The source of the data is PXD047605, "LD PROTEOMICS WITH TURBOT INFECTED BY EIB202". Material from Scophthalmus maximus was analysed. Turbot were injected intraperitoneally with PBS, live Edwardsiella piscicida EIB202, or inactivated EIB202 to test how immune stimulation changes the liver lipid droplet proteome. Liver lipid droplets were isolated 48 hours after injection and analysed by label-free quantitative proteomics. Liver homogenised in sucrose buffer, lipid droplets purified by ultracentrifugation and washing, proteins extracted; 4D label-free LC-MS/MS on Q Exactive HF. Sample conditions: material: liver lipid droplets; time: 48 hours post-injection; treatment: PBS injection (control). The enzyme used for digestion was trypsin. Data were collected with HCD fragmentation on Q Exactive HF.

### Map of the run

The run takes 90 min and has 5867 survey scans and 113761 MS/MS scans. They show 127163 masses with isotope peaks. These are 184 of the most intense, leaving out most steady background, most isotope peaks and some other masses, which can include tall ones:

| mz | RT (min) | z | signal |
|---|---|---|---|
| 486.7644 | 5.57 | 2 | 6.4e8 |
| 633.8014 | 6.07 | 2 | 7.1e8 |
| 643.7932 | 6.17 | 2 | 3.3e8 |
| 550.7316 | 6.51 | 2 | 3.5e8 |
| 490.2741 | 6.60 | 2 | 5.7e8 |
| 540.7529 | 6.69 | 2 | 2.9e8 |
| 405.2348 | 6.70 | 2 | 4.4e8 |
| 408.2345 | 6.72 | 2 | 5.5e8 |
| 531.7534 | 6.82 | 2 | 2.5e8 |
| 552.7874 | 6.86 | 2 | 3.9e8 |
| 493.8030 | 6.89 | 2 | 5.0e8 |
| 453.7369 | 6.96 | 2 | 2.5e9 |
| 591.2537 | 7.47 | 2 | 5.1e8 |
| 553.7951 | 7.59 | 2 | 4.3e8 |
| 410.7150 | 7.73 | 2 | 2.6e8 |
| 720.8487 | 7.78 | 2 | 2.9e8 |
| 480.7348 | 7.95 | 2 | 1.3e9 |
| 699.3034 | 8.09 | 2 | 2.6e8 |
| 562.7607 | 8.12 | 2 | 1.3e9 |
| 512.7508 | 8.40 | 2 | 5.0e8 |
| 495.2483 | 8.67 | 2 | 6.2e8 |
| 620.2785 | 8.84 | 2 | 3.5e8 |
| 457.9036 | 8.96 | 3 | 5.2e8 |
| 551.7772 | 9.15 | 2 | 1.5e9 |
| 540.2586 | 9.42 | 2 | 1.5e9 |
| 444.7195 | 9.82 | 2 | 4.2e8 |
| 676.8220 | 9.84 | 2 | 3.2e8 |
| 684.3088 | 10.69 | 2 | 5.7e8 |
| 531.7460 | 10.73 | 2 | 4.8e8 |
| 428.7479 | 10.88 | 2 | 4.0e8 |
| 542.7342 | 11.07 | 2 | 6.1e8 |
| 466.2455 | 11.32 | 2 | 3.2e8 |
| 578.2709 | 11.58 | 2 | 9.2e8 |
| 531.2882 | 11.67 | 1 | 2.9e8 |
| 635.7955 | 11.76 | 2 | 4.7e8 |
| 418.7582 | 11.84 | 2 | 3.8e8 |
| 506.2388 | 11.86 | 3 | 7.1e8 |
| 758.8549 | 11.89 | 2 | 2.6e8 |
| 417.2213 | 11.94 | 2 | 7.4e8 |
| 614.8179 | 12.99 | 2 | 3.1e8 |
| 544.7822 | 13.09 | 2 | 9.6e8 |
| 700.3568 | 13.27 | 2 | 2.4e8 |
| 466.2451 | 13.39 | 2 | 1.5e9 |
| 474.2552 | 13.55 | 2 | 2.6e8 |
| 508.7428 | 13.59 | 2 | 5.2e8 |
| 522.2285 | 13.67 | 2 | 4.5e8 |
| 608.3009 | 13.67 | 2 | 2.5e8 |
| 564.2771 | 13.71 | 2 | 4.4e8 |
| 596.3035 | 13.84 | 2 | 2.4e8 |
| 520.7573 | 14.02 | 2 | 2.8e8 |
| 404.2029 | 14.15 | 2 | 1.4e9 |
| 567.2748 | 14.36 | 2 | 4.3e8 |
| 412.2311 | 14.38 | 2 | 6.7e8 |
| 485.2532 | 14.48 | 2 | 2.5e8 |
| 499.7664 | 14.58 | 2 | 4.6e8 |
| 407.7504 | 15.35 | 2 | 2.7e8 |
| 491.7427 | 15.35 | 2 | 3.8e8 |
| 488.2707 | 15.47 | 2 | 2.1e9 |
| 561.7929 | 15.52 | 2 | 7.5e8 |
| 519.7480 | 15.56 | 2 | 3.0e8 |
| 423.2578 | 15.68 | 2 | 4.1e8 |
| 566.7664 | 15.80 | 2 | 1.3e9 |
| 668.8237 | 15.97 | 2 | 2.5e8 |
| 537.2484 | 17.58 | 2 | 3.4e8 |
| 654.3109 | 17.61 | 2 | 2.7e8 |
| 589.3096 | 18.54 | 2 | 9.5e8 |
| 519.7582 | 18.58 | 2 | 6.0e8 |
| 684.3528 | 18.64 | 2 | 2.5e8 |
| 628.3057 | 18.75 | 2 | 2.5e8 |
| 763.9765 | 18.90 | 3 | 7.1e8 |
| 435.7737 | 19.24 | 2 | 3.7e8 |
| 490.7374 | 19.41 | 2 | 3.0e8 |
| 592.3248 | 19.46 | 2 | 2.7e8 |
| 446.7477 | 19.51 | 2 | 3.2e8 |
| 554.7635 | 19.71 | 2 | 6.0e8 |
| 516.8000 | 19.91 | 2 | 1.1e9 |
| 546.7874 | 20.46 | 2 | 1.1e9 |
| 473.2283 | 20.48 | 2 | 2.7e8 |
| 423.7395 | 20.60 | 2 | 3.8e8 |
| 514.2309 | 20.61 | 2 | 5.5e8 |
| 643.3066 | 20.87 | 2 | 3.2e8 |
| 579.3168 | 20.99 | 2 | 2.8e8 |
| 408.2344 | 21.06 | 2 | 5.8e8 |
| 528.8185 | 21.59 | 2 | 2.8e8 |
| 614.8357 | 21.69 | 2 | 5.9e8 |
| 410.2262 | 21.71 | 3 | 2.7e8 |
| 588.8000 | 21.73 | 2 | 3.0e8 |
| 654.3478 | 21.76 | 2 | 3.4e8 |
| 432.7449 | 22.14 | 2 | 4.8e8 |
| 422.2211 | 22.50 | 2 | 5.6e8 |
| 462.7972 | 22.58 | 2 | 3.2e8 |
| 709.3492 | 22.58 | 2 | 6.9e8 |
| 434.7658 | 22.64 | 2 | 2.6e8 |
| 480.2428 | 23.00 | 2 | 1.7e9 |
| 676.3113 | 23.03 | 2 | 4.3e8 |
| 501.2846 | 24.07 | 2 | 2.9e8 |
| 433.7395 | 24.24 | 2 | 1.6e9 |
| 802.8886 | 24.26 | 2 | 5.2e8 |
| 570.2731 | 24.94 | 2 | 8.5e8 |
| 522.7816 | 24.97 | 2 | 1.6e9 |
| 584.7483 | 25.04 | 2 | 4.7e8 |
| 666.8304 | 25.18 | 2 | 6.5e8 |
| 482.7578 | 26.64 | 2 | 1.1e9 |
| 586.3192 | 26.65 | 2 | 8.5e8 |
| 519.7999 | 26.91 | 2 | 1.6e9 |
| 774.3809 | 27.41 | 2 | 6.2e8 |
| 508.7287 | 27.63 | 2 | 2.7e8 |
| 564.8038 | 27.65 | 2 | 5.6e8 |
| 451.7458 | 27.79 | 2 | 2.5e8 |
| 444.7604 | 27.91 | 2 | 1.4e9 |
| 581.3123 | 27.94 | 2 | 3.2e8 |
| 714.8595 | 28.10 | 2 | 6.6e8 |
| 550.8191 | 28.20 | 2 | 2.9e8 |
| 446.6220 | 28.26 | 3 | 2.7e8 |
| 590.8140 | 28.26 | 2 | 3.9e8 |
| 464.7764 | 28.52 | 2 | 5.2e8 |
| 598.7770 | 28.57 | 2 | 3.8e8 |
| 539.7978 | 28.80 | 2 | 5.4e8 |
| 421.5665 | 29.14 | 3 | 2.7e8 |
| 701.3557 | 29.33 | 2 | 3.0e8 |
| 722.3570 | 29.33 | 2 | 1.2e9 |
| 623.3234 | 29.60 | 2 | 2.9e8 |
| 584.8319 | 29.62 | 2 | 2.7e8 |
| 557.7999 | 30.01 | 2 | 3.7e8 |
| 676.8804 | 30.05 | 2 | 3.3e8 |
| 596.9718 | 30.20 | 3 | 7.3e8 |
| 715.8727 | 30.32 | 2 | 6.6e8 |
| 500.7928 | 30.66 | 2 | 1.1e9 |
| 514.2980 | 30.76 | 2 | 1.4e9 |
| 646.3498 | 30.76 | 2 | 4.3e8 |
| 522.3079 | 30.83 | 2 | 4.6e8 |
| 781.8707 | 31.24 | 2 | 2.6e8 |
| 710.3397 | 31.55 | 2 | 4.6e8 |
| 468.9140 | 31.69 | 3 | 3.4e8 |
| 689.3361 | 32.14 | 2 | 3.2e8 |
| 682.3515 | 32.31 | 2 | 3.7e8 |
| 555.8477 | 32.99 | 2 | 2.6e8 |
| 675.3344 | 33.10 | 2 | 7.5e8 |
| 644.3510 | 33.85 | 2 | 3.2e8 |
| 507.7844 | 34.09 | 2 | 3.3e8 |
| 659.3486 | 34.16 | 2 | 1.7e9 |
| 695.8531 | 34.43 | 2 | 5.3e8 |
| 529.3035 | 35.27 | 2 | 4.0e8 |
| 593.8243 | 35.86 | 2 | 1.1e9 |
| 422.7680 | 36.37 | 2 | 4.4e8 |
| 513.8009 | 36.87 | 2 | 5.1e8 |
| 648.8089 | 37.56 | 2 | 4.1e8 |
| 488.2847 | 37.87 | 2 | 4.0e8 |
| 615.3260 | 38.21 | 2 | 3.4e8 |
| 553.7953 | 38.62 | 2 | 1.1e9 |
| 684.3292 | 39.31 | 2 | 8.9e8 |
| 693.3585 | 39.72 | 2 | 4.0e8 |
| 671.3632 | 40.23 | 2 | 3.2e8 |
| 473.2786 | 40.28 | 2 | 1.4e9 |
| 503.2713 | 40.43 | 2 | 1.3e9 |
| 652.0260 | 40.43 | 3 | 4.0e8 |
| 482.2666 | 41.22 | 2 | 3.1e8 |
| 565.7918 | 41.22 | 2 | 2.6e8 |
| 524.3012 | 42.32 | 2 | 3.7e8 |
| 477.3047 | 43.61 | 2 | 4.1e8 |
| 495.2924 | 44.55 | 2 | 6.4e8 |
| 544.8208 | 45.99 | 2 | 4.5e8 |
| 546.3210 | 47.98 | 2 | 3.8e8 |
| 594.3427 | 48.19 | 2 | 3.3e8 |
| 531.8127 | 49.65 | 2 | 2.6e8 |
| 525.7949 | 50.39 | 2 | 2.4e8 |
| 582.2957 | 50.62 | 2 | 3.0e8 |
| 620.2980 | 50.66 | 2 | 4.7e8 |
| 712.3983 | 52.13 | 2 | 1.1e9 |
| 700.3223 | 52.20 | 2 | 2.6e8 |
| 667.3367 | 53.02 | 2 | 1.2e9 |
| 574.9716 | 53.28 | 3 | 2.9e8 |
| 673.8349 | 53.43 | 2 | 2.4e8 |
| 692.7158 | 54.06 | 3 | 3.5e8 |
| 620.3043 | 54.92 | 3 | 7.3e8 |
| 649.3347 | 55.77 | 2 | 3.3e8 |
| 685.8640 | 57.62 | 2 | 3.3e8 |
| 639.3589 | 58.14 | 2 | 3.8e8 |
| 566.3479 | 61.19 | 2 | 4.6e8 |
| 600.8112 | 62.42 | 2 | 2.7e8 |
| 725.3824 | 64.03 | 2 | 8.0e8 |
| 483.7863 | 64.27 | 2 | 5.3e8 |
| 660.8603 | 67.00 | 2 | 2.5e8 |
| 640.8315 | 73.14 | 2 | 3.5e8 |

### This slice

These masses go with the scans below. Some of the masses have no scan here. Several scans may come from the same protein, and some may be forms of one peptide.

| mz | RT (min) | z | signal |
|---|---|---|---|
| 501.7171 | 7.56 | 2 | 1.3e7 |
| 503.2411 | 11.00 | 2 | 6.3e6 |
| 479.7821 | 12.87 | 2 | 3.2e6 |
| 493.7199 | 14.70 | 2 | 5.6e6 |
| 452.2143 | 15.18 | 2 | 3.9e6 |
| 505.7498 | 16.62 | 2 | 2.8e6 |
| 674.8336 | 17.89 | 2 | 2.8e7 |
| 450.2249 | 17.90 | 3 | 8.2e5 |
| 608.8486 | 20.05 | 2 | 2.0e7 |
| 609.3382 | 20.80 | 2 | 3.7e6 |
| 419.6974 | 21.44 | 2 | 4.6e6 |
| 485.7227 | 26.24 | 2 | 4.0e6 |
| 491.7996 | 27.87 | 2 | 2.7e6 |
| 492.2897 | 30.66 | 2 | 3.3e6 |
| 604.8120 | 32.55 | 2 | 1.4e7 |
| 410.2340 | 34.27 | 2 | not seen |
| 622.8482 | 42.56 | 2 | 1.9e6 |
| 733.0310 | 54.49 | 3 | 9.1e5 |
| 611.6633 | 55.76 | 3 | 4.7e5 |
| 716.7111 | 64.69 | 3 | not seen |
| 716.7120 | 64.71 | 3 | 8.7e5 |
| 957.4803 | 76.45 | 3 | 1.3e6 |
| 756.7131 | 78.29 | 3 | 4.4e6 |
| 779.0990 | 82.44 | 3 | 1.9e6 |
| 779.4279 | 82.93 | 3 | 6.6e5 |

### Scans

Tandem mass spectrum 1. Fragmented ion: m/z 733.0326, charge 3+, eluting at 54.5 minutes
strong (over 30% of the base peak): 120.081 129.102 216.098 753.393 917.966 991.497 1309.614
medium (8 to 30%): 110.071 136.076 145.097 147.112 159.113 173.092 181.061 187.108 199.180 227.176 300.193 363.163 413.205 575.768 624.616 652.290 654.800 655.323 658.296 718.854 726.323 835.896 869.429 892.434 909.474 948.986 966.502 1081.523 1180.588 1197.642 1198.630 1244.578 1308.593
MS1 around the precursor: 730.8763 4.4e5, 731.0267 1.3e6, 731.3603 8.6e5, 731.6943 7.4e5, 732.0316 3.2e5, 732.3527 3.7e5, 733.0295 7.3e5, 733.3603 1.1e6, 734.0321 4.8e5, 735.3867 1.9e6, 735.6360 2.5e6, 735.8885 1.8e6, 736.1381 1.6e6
First choice: SQFPSLDIEVDGGVGPDSIHK (very strong)
Peak assignments: 147.11 y(1), 753.39 y(7), 909.47 y(9), 966.50 y(10), 1081.52 y(11), 1180.59 y(12), 1309.61 y(13), 655.32 y(13)++, 869.43 y(17)++, 917.97 y(18)++, 991.50 y(19)++, 216.10 b(2), 363.16 b(3), 129.10 y(1)-H2O, 110.07 immonium H, 120.08 immonium F

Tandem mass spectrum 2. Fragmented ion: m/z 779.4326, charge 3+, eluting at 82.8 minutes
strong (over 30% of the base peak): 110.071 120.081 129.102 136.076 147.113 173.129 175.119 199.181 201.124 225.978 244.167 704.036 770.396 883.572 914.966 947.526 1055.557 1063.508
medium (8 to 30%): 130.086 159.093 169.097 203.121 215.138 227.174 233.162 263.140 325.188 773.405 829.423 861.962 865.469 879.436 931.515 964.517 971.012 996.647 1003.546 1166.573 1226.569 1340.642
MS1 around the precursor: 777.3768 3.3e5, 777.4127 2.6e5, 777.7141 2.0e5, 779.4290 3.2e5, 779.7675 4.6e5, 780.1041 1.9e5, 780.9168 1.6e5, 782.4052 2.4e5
First choice: KEDFVLDSEYLITQLVVVPK via the M+1 peak (strong)
Peak assignments: 147.11 y(1), 244.17 y(2), 883.57 y(8), 996.65 y(9), 1063.51 b(9), 1226.57 b(10), 129.10 y(1)-H2O, 130.09 y(1)-NH3, 829.42 b(7)-H2O, 120.08 immonium F, 136.08 immonium Y

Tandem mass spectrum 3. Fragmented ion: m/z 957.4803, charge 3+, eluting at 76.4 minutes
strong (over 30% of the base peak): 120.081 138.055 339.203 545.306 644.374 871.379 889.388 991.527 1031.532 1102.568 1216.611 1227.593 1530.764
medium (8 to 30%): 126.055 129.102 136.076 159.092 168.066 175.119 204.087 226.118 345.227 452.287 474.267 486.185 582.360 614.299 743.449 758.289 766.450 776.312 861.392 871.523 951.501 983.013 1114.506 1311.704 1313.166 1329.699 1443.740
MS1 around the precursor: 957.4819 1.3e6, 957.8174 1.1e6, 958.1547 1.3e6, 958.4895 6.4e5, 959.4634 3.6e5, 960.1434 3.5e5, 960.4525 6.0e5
First choice: EGTDTSQGIPQLISNINAC(+57.02)QVVAEAVR (very strong)
Peak assignments: 175.12 y(1), 345.23 y(3), 474.27 y(4), 545.31 y(5), 644.37 y(6), 743.45 y(7), 1031.53 y(9), 1102.57 y(10), 1216.61 y(11), 1329.70 y(12), 1443.74 y(13), 1530.76 y(14), 991.53 y(18)++, 776.31 b(8), 889.39 b(9), 1114.51 b(11), 1227.59 b(12), 1311.70 y(12)-H2O, 983.01 y(18)-NH3++, 486.19 b(5)-H2O, 758.29 b(8)-H2O, 871.38 b(9)-H2O, 861.39 a(9), 226.12 PQ internal, 339.20 IPQ internal, 452.29 IPQL internal

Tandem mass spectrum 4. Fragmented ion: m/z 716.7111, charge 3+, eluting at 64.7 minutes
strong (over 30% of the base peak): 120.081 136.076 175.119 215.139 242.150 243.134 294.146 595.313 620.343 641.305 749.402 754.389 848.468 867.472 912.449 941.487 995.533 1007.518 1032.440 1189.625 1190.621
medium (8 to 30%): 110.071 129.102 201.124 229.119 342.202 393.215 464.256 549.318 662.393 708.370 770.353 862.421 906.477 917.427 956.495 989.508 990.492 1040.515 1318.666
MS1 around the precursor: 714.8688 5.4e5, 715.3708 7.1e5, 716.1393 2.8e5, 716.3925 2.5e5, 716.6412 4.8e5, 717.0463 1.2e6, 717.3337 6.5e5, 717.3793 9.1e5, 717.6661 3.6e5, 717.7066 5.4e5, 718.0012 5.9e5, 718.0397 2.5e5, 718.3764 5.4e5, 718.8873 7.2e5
First choice: LHFQDLLQLQYEGVAVM(+15.99)K (very strong)
Peak assignments: 294.15 y(2), 393.22 y(3), 464.26 y(4), 620.34 y(6), 912.45 y(8), 1040.52 y(9), 641.31 b(5), 754.39 b(6), 867.47 b(7), 995.53 b(8), 129.10 y(1)-H2O, 201.12 DL-CO internal, 229.12 DL internal, 242.15 LQ internal, 342.20 DLL internal, 110.07 immonium H, 120.08 immonium F, 136.08 immonium Y

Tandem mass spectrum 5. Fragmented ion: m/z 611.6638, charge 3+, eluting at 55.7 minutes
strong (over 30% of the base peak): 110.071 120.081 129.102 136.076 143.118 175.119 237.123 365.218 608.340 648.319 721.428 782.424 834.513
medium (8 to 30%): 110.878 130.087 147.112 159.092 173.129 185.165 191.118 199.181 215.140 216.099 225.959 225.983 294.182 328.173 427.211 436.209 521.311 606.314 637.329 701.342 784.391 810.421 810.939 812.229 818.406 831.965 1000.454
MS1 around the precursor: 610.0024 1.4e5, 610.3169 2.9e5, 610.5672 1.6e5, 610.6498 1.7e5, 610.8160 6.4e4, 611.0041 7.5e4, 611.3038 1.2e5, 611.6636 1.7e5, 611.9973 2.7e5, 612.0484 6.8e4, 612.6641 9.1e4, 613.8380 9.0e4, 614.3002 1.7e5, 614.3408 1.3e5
First choice: VQGGALEESQLISGVAFK (strong)
Peak assignments: 147.11 y(1), 294.18 y(2), 365.22 y(3), 521.31 y(5), 608.34 y(6), 721.43 y(7), 834.51 y(8), 784.39 b(8), 129.10 y(1)-H2O, 130.09 y(1)-NH3, 637.33 b(7)-H2O, 120.08 immonium F

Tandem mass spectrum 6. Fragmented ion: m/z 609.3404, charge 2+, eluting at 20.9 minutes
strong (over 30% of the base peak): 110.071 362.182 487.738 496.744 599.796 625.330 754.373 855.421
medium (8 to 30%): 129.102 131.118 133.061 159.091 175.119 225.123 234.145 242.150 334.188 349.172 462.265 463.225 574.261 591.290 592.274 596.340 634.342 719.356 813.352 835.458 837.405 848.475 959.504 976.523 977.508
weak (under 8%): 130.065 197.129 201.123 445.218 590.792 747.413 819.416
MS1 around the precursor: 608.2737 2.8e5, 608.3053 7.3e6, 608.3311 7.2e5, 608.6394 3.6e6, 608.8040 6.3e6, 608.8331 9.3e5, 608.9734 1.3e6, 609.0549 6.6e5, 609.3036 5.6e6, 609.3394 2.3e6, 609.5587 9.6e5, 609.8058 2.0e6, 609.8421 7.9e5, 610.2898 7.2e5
First choice: LQQTLTALN(+0.98)SK (strong)
Peak assignments: 234.15 y(2), 349.17 y(3), 634.34 y(6), 848.48 y(8), 976.52 y(9), 242.15 b(2), 129.10 y(1)-H2O, 959.50 y(9)-NH3, 225.12 b(2)-NH3

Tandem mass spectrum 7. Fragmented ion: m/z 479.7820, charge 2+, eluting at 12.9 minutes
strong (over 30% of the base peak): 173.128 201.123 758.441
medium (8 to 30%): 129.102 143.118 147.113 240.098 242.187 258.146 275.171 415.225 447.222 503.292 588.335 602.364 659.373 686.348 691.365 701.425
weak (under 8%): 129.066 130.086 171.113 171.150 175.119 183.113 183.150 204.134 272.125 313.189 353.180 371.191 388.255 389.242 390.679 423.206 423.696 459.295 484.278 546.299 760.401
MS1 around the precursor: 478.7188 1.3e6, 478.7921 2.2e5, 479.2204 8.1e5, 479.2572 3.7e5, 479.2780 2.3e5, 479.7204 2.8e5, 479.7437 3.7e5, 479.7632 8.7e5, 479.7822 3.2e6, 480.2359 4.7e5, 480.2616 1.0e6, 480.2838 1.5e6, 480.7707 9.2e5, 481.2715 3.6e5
First choice: TVVAEAIQK (very strong)
Peak assignments: 147.11 y(1), 275.17 y(2), 388.26 y(3), 459.30 y(4), 588.34 y(5), 659.37 y(6), 758.44 y(7), 201.12 b(2), 129.10 y(1)-H2O, 130.09 y(1)-NH3, 258.15 y(2)-NH3, 183.11 b(2)-H2O, 173.13 a(2), 143.12 VA-CO internal, 171.11 VA internal, 272.13 AEA internal, 313.19 AIQ internal, 371.19 VAEA internal

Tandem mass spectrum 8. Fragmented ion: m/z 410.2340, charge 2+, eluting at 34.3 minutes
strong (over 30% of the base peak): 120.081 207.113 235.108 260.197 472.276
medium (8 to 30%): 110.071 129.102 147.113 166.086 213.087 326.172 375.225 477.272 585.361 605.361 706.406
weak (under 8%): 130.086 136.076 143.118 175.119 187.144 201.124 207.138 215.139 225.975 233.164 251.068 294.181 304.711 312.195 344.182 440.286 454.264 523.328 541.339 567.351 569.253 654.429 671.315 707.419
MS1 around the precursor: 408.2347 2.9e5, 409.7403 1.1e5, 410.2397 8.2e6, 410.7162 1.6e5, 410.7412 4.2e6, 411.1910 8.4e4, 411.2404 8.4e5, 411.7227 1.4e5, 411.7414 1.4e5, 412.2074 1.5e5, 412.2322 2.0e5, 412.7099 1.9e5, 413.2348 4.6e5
First choice: FSIPDLK (very strong)
Peak assignments: 147.11 y(1), 260.20 y(2), 375.23 y(3), 472.28 y(4), 585.36 y(5), 235.11 b(2), 129.10 y(1)-H2O, 130.09 y(1)-NH3, 454.26 y(4)-H2O, 567.35 y(5)-H2O, 207.11 a(2), 201.12 SI internal, 213.09 PD internal, 326.17 IPD internal, 120.08 immonium F

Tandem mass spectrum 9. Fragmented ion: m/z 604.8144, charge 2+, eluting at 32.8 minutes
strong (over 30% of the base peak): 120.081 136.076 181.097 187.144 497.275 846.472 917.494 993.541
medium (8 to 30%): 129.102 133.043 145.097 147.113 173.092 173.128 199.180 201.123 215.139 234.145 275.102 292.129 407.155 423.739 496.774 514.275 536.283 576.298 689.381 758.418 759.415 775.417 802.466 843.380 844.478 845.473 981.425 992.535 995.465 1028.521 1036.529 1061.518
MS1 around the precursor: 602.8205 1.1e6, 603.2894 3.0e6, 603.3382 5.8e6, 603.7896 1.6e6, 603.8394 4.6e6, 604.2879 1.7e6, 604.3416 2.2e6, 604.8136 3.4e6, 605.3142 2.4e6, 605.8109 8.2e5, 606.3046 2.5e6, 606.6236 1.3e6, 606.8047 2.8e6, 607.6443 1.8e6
First choice: YQDLINDISK (very strong)
Peak assignments: 147.11 y(1), 234.15 y(2), 576.30 y(5), 689.38 y(6), 802.47 y(7), 917.49 y(8), 292.13 b(2), 407.16 b(3), 129.10 y(1)-H2O, 1028.52 y(9)-NH3, 514.28 y(9)-H2O++, 275.10 b(2)-NH3, 136.08 immonium Y

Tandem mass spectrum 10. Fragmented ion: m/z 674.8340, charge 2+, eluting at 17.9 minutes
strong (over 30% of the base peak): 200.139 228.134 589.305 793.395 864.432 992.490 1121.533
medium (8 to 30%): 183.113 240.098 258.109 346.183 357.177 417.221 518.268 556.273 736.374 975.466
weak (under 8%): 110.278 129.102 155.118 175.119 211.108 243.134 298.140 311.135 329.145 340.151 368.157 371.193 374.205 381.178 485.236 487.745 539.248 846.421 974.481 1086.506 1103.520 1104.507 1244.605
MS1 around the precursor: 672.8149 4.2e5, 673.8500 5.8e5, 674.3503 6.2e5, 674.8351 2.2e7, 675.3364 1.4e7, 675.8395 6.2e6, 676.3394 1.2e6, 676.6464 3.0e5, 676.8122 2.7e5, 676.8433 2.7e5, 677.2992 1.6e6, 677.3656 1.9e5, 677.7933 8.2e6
First choice: NLEQAGFATAGNR (very strong)
Peak assignments: 175.12 y(1), 346.18 y(3), 417.22 y(4), 518.27 y(5), 589.31 y(6), 736.37 y(7), 793.40 y(8), 864.43 y(9), 992.49 y(10), 1121.53 y(11), 228.13 b(2), 357.18 b(3), 485.24 b(4), 556.27 b(5), 846.42 y(9)-H2O, 974.48 y(10)-H2O, 975.47 y(10)-NH3, 487.75 y(10)-H2O++, 1103.52 y(11)-H2O, 1104.51 y(11)-NH3, 211.11 b(2)-NH3, 340.15 b(3)-NH3, 539.25 b(5)-NH3, 200.14 a(2), 240.10 EQ-H2O internal, 243.13 LE internal, 258.11 EQ internal, 311.14 EQA-H2O internal, 329.15 EQA internal, 371.19 LEQ internal

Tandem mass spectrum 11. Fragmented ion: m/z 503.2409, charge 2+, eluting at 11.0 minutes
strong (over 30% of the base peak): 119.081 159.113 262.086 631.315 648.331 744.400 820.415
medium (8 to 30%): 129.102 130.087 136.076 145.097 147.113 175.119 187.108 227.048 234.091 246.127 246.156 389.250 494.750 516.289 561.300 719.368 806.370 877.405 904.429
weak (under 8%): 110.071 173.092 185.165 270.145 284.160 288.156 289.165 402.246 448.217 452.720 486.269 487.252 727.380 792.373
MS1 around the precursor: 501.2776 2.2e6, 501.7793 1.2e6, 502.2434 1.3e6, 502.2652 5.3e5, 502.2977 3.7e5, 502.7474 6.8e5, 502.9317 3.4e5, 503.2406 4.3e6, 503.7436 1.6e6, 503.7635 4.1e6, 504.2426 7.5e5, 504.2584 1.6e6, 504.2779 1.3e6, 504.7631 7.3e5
First choice: TC(+57.02)LDNLNR (very strong)
Peak assignments: 175.12 y(1), 289.17 y(2), 402.25 y(3), 516.29 y(4), 631.32 y(5), 744.40 y(6), 904.43 y(7), 452.72 y(7)++, 262.09 b(2), 727.38 y(6)-NH3, 234.09 a(2)

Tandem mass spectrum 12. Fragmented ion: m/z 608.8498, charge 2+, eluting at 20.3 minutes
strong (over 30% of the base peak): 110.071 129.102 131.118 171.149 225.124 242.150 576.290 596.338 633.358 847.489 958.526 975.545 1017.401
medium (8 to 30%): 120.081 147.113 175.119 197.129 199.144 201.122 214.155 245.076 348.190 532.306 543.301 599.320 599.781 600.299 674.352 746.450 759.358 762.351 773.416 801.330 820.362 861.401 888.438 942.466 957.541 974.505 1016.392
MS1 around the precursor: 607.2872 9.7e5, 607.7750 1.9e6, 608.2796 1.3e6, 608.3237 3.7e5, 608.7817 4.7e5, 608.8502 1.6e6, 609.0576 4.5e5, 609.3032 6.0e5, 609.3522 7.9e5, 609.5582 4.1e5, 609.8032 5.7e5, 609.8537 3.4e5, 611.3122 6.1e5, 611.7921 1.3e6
Relative to scan 6, the neutral mass is about 0.98 Da lighter. Shared peaks include that scan's b(2). Shifted by that mass: scan 6's y(3) to 348.19, y(6) to 633.36, y(8) to 847.49, y(9) to 975.55.
First choice: LQQTLTALNSK (very strong)
Peak assignments: 147.11 y(1), 348.19 y(3), 532.31 y(5), 633.36 y(6), 746.45 y(7), 847.49 y(8), 975.55 y(9), 242.15 b(2), 129.10 y(1)-H2O, 957.54 y(9)-H2O, 958.53 y(9)-NH3, 543.30 y(10)-H2O++, 225.12 b(2)-NH3, 214.16 a(2)

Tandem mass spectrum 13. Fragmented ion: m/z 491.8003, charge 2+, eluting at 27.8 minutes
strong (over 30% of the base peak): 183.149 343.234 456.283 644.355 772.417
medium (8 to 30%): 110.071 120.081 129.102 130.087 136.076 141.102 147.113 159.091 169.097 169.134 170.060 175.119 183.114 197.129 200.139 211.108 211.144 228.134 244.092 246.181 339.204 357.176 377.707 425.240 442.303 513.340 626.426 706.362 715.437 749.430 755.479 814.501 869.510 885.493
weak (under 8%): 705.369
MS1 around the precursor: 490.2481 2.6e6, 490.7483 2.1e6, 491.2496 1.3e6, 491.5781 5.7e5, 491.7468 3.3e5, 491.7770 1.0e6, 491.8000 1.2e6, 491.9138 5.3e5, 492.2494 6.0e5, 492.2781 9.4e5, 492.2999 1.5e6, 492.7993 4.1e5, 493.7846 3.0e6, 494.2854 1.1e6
First choice: INEIAVPVK (very strong)
Peak assignments: 147.11 y(1), 246.18 y(2), 343.23 y(3), 442.30 y(4), 513.34 y(5), 626.43 y(6), 869.51 y(8), 228.13 b(2), 357.18 b(3), 129.10 y(1)-H2O, 130.09 y(1)-NH3, 211.11 b(2)-NH3, 200.14 a(2)

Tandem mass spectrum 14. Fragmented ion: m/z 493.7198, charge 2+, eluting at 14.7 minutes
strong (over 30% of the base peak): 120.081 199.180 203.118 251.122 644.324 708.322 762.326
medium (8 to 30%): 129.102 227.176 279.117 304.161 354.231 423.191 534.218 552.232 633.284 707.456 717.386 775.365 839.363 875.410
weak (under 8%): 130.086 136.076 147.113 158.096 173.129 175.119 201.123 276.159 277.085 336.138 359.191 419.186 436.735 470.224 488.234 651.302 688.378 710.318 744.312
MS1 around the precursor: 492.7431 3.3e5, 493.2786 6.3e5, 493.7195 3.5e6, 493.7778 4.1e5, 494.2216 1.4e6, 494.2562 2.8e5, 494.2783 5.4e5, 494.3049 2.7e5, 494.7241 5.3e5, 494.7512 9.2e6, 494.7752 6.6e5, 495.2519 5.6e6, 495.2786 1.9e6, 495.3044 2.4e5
First choice: FMGVEM(+15.99)EK (very strong)
Peak assignments: 147.11 y(1), 276.16 y(2), 423.19 y(3), 552.23 y(4), 651.30 y(5), 708.32 y(6), 839.36 y(7), 279.12 b(2), 336.14 b(3), 129.10 y(1)-H2O, 130.09 y(1)-NH3, 359.19 y(3)-CH4SO, 488.23 y(4)-CH4SO, 534.22 y(4)-H2O, 644.32 y(6)-CH4SO, 775.37 y(7)-CH4SO, 251.12 a(2), 277.09 EM(+15.99) internal, 120.08 immonium F

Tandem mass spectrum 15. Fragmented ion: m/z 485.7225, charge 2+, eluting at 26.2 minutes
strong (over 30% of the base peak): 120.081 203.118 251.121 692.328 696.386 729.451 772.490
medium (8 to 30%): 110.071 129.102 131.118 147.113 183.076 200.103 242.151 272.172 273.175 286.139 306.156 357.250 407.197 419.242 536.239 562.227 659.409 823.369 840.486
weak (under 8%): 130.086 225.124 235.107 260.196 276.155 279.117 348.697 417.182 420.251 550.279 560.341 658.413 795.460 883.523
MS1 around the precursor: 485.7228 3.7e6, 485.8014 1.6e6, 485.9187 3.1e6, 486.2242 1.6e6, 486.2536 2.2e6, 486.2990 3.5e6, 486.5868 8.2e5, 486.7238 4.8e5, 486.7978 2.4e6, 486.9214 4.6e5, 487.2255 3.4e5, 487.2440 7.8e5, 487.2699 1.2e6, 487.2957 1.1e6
Against scan 14, this peptide measures about 15.99 Da lighter. Recurring here: scan 14's b(2), y(1) and y(2). Moved by the same mass: that scan's y(3) to 407.20, y(4) to 536.24, y(6) to 692.33, y(7) to 823.37.
First choice: FMGVEMEK (very strong)
Peak assignments: 147.11 y(1), 276.16 y(2), 407.20 y(3), 536.24 y(4), 692.33 y(6), 823.37 y(7), 279.12 b(2), 129.10 y(1)-H2O, 130.09 y(1)-NH3, 251.12 a(2), 286.14 GVE internal, 417.18 MGVE internal, 120.08 immonium F

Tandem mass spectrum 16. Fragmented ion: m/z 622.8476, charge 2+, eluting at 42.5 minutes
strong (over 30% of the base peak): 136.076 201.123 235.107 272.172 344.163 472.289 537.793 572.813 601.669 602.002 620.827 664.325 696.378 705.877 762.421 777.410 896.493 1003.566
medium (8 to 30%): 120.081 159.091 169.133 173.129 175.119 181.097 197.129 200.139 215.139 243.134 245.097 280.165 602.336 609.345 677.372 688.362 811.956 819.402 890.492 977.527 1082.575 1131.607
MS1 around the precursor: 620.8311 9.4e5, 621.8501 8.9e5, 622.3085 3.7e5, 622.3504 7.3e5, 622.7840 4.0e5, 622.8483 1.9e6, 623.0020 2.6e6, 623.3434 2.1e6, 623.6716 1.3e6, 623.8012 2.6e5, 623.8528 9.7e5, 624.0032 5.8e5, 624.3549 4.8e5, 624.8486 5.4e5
First choice: IGPSILSSDLSR (very strong)
Peak assignments: 175.12 y(1), 664.33 y(6), 777.41 y(7), 890.49 y(8), 977.53 y(9), 537.79 y(10)++, 1131.61 y(11)

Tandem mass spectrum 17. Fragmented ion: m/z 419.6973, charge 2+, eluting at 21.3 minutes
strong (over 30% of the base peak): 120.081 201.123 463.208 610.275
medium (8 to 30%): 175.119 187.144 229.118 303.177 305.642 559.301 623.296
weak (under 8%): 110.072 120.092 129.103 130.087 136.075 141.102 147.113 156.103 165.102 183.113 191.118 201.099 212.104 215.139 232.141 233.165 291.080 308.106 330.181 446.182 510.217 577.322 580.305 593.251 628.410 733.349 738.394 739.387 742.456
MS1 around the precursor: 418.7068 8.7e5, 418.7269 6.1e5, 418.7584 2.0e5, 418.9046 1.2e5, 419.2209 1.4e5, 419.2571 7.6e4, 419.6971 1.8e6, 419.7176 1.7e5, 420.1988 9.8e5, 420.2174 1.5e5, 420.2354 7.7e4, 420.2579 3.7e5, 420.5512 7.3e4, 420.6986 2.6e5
First choice: DLFC(+57.02)AGR (very strong)
Peak assignments: 175.12 y(1), 232.14 y(2), 303.18 y(3), 463.21 y(4), 610.28 y(5), 305.64 y(5)++, 229.12 b(2), 446.18 y(4)-NH3, 593.25 y(5)-NH3, 201.12 a(2), 308.11 FC(+57.02) internal, 120.08 immonium F

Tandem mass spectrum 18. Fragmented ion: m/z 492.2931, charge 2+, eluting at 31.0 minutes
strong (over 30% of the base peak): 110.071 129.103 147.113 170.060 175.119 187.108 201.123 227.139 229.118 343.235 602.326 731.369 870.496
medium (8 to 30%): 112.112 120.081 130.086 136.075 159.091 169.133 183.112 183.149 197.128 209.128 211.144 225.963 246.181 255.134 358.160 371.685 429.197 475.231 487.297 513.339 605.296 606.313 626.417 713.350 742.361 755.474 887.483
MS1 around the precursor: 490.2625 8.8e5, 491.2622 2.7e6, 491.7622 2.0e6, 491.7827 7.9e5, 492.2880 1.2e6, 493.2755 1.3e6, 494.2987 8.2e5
Relative to scan 13, the neutral mass is about 0.99 Da heavier. Shared peaks include that scan's y(1), y(2), y(3), y(5) and y(6). Moved by the same mass: that scan's b(2) to 229.12, b(3) to 358.16, y(8) to 870.50.
First choice: IN(+0.98)EIAVPVK (very strong)
Peak assignments: 147.11 y(1), 246.18 y(2), 343.24 y(3), 513.34 y(5), 626.42 y(6), 755.47 y(7), 870.50 y(8), 229.12 b(2), 358.16 b(3), 129.10 y(1)-H2O, 130.09 y(1)-NH3, 201.12 a(2), 429.20 N(+0.98)EIA internal

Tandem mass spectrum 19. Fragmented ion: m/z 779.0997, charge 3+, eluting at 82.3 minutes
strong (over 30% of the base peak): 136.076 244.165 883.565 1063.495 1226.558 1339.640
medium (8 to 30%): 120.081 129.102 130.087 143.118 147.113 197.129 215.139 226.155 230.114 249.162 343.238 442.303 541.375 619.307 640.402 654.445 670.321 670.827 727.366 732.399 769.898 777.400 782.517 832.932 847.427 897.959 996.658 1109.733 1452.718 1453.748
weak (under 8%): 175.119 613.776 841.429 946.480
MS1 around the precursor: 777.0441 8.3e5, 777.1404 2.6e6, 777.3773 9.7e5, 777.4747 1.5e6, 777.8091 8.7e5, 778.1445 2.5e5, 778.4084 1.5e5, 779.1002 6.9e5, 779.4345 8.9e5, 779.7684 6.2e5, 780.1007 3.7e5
First choice: KEDFVLDSEYLITQLVVVPK (very strong)
Peak assignments: 147.11 y(1), 244.17 y(2), 343.24 y(3), 442.30 y(4), 541.38 y(5), 654.45 y(6), 782.52 y(7), 883.57 y(8), 996.66 y(9), 1109.73 y(10), 619.31 b(5), 732.40 b(6), 847.43 b(7), 1063.50 b(9), 1226.56 b(10), 613.78 b(10)++, 1339.64 b(11), 670.32 b(11)++, 1452.72 b(12), 777.40 b(13)++, 841.43 b(14)++, 897.96 b(15)++, 129.10 y(1)-H2O, 130.09 y(1)-NH3, 226.16 y(2)-H2O, 197.13 VP internal, 215.14 IT internal, 230.11 TQ internal, 120.08 immonium F, 136.08 immonium Y, 670.83 b(11)++ isotope

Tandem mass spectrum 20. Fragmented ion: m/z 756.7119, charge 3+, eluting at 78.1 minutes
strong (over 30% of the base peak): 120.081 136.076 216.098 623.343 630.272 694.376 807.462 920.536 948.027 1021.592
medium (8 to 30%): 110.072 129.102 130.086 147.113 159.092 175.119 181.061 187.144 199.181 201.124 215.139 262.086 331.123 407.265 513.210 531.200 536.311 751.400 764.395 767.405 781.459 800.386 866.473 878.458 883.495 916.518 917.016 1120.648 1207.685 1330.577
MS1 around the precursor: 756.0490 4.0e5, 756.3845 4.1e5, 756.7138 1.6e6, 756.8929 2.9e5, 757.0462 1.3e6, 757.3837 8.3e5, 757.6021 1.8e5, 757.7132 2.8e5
First choice: SQDAEVGDGTTSVTLLASEFLK (very strong)
Peak assignments: 147.11 y(1), 407.27 y(3), 536.31 y(4), 623.34 y(5), 694.38 y(6), 807.46 y(7), 920.54 y(8), 1021.59 y(9), 1120.65 y(10), 1207.69 y(11), 216.10 b(2), 331.12 b(3), 531.20 b(5), 630.27 b(6), 129.10 y(1)-H2O, 130.09 y(1)-NH3, 1330.58 b(14)-H2O, 187.14 TL-CO internal, 201.12 VT internal, 215.14 TL internal, 120.08 immonium F

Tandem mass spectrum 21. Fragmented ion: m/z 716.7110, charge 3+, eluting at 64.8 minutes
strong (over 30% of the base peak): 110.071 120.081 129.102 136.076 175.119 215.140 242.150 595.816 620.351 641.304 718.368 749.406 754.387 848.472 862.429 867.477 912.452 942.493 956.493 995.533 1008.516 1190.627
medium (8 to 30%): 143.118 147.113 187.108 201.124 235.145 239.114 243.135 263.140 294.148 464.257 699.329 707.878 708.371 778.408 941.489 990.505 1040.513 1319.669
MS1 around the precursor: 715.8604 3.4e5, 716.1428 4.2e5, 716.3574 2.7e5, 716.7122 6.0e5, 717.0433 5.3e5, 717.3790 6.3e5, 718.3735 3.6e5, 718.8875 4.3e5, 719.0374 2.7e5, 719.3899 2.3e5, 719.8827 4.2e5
The same precursor as scan 4 and at about the same time. Recurring here: scan 4's b(6), b(7), b(8), y(2), y(4), y(6), y(8) and y(9).
First choice: LHFQDLLQLQYEGVAVM(+15.99)K (very strong)
Peak assignments: 147.11 y(1), 294.15 y(2), 464.26 y(4), 620.35 y(6), 912.45 y(8), 1040.51 y(9), 641.30 b(5), 754.39 b(6), 867.48 b(7), 995.53 b(8), 129.10 y(1)-H2O, 242.15 LQ internal, 110.07 immonium H, 120.08 immonium F, 136.08 immonium Y

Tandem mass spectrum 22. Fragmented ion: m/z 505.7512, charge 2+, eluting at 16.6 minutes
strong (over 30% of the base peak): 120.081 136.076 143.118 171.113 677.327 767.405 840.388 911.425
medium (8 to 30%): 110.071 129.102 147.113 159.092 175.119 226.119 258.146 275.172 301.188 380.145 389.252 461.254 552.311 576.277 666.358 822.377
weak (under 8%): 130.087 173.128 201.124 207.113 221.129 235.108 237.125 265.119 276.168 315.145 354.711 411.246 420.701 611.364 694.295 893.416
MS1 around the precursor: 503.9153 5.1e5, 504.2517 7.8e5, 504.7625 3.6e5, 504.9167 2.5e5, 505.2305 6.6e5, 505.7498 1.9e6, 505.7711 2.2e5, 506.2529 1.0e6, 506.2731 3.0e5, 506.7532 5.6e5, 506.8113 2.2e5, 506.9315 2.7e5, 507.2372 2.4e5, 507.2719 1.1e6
First choice: VAYTDWQK (very strong)
Peak assignments: 147.11 y(1), 275.17 y(2), 461.25 y(3), 576.28 y(4), 677.33 y(5), 840.39 y(6), 420.70 y(6)++, 911.43 y(7), 171.11 b(2), 129.10 y(1)-H2O, 130.09 y(1)-NH3, 258.15 y(2)-NH3, 822.38 y(6)-H2O, 893.42 y(7)-H2O, 143.12 a(2), 207.11 AY-CO internal, 235.11 AY internal, 237.13 YT-CO internal, 265.12 YT internal, 315.15 WQ internal, 380.15 YTD internal, 136.08 immonium Y, 159.09 immonium W
Apparently also in the isolation window: GSVTNYITR, 2+, precursor 505.77. Ions: 175.12 y(1), 276.17 y(2), 389.25 y(3), 552.31 y(4), 666.36 y(5), 767.41 y(6)

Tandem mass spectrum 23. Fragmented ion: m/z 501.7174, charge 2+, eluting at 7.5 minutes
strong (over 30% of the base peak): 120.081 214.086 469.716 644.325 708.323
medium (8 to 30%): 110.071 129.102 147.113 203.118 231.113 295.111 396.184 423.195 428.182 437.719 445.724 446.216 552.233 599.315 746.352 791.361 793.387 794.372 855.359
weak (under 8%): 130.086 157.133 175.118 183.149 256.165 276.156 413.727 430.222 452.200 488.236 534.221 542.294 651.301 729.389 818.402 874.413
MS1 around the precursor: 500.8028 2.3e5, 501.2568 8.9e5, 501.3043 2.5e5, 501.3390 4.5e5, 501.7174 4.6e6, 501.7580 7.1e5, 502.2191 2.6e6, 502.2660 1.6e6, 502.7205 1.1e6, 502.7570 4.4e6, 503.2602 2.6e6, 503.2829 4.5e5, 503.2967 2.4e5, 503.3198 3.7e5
Compared with scan 14, this peptide measures about 16.00 Da heavier. The peaks in common include that scan's y(1), y(2), y(3), y(4), y(5) and y(6). Shifted by that mass: that scan's b(2) to 295.11, y(7) to 855.36.
First choice: FM(+15.99)GVEM(+15.99)EK (very strong)
Peak assignments: 147.11 y(1), 276.16 y(2), 423.20 y(3), 552.23 y(4), 651.30 y(5), 708.32 y(6), 855.36 y(7), 428.18 y(7)++, 295.11 b(2), 129.10 y(1)-H2O, 130.09 y(1)-NH3, 488.24 y(4)-CH4SO, 534.22 y(4)-H2O, 644.33 y(6)-CH4SO, 791.36 y(7)-CH4SO, 396.18 y(7)-CH4SO++, 231.11 b(2)-CH4SO, 469.72 precursor-CH4SO++, 120.08 immonium F
Apparently also in the isolation window: AAIM(+15.99)GPPGSGK, 2+, precursor 501.26. Ions: 256.17 b(3), 542.29 y(6), 599.32 y(7), 746.35 y(8)

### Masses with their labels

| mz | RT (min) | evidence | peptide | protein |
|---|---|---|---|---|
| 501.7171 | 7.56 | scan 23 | FM(+15.99)GVEM(+15.99)EK | Proteinase-activated receptor 1 (A0A2U9BTT9) |
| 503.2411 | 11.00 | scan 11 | TC(+57.02)LDNLNR | Proteinase-activated receptor 1 (A0A2U9BTT9) |
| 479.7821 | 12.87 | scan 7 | TVVAEAIQK | rpe |
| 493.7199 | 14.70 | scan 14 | FMGVEM(+15.99)EK | Proteinase-activated receptor 1 (A0A2U9BTT9) |
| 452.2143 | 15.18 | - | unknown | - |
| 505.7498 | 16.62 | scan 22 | VAYTDWQK | ATP6V1C1 |
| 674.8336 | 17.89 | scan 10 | NLEQAGFATAGNR | Proteinase-activated receptor 1 (A0A2U9BTT9) |
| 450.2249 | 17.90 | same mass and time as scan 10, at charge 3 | NLEQAGFATAGNR | Proteinase-activated receptor 1 (A0A2U9BTT9) |
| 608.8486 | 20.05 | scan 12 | LQQTLTALNSK | Proteinase-activated receptor 1 (A0A2U9BTT9) |
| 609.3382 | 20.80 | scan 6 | LQQTLTALN(+0.98)SK | Proteinase-activated receptor 1 (A0A2U9BTT9) |
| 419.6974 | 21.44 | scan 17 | DLFC(+57.02)AGR | T-complex protein 1 subunit eta (A0A2U9BAA6) |
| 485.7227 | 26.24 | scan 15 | FMGVEMEK | Proteinase-activated receptor 1 (A0A2U9BTT9) |
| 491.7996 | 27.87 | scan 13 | INEIAVPVK | T-complex protein 1 subunit eta (A0A2U9BAA6) |
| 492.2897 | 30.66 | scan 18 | IN(+0.98)EIAVPVK | T-complex protein 1 subunit eta (A0A2U9BAA6) |
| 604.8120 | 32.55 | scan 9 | YQDLINDISK | Proteinase-activated receptor 1 (A0A2U9BTT9) |
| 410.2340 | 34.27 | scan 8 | FSIPDLK | a variant or close relative of ATP6V1C1 |
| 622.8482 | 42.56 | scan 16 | IGPSILSSDLSR | rpe |
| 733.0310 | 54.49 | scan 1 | SQFPSLDIEVDGGVGPDSIHK | rpe |
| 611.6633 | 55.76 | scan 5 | VQGGALEESQLISGVAFK | T-complex protein 1 subunit eta (A0A2U9BAA6) |
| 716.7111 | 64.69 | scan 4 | LHFQDLLQLQYEGVAVM(+15.99)K | Proteinase-activated receptor 1 (A0A2U9BTT9) |
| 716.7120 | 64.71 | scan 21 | LHFQDLLQLQYEGVAVM(+15.99)K | Proteinase-activated receptor 1 (A0A2U9BTT9) |
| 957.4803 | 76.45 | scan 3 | EGTDTSQGIPQLISNINAC(+57.02)QVVAEAVR | T-complex protein 1 subunit eta (A0A2U9BAA6) |
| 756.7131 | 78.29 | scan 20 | SQDAEVGDGTTSVTLLASEFLK | T-complex protein 1 subunit eta (A0A2U9BAA6) |
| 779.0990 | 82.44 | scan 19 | KEDFVLDSEYLITQLVVVPK | ATP6V1C1 |
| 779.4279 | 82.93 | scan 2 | KEDFVLDSEYLITQLVVVPK via the M+1 peak | ATP6V1C1 |

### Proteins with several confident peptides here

- Scans 1, 7 and 16: 3 peptides of Ribulose-phosphate 3-epimerase (rpe, A0A2U9C9K4). These scans cover residues 7-18, 165-185 and 215-223 of its 228 residues.
- Scans 2, 8, 19 and 22: 3 peptides of V-type proton ATPase subunit C (ATP6V1C1, A0A8D3ADK5) or of its close relatives.
- Scans 3, 5, 13, 17, 18 and 20: 5 peptides of T-complex protein 1 subunit eta (SMAX5B_012937, A0A2U9BAA6). These scans cover residues 11-37, 85-106, 136-144, 200-217 and 307-313 of its 546 residues.
- Scans 4, 6, 9, 10, 11, 12, 14, 15, 21 and 23: 6 peptides of Proteinase-activated receptor 1 (SMAX5B_011039, A0A2U9BTT9). These scans cover residues 1465-1487, 1506-1516, 1533-1540, 1612-1619 and 1622-1639 of its 2052 residues.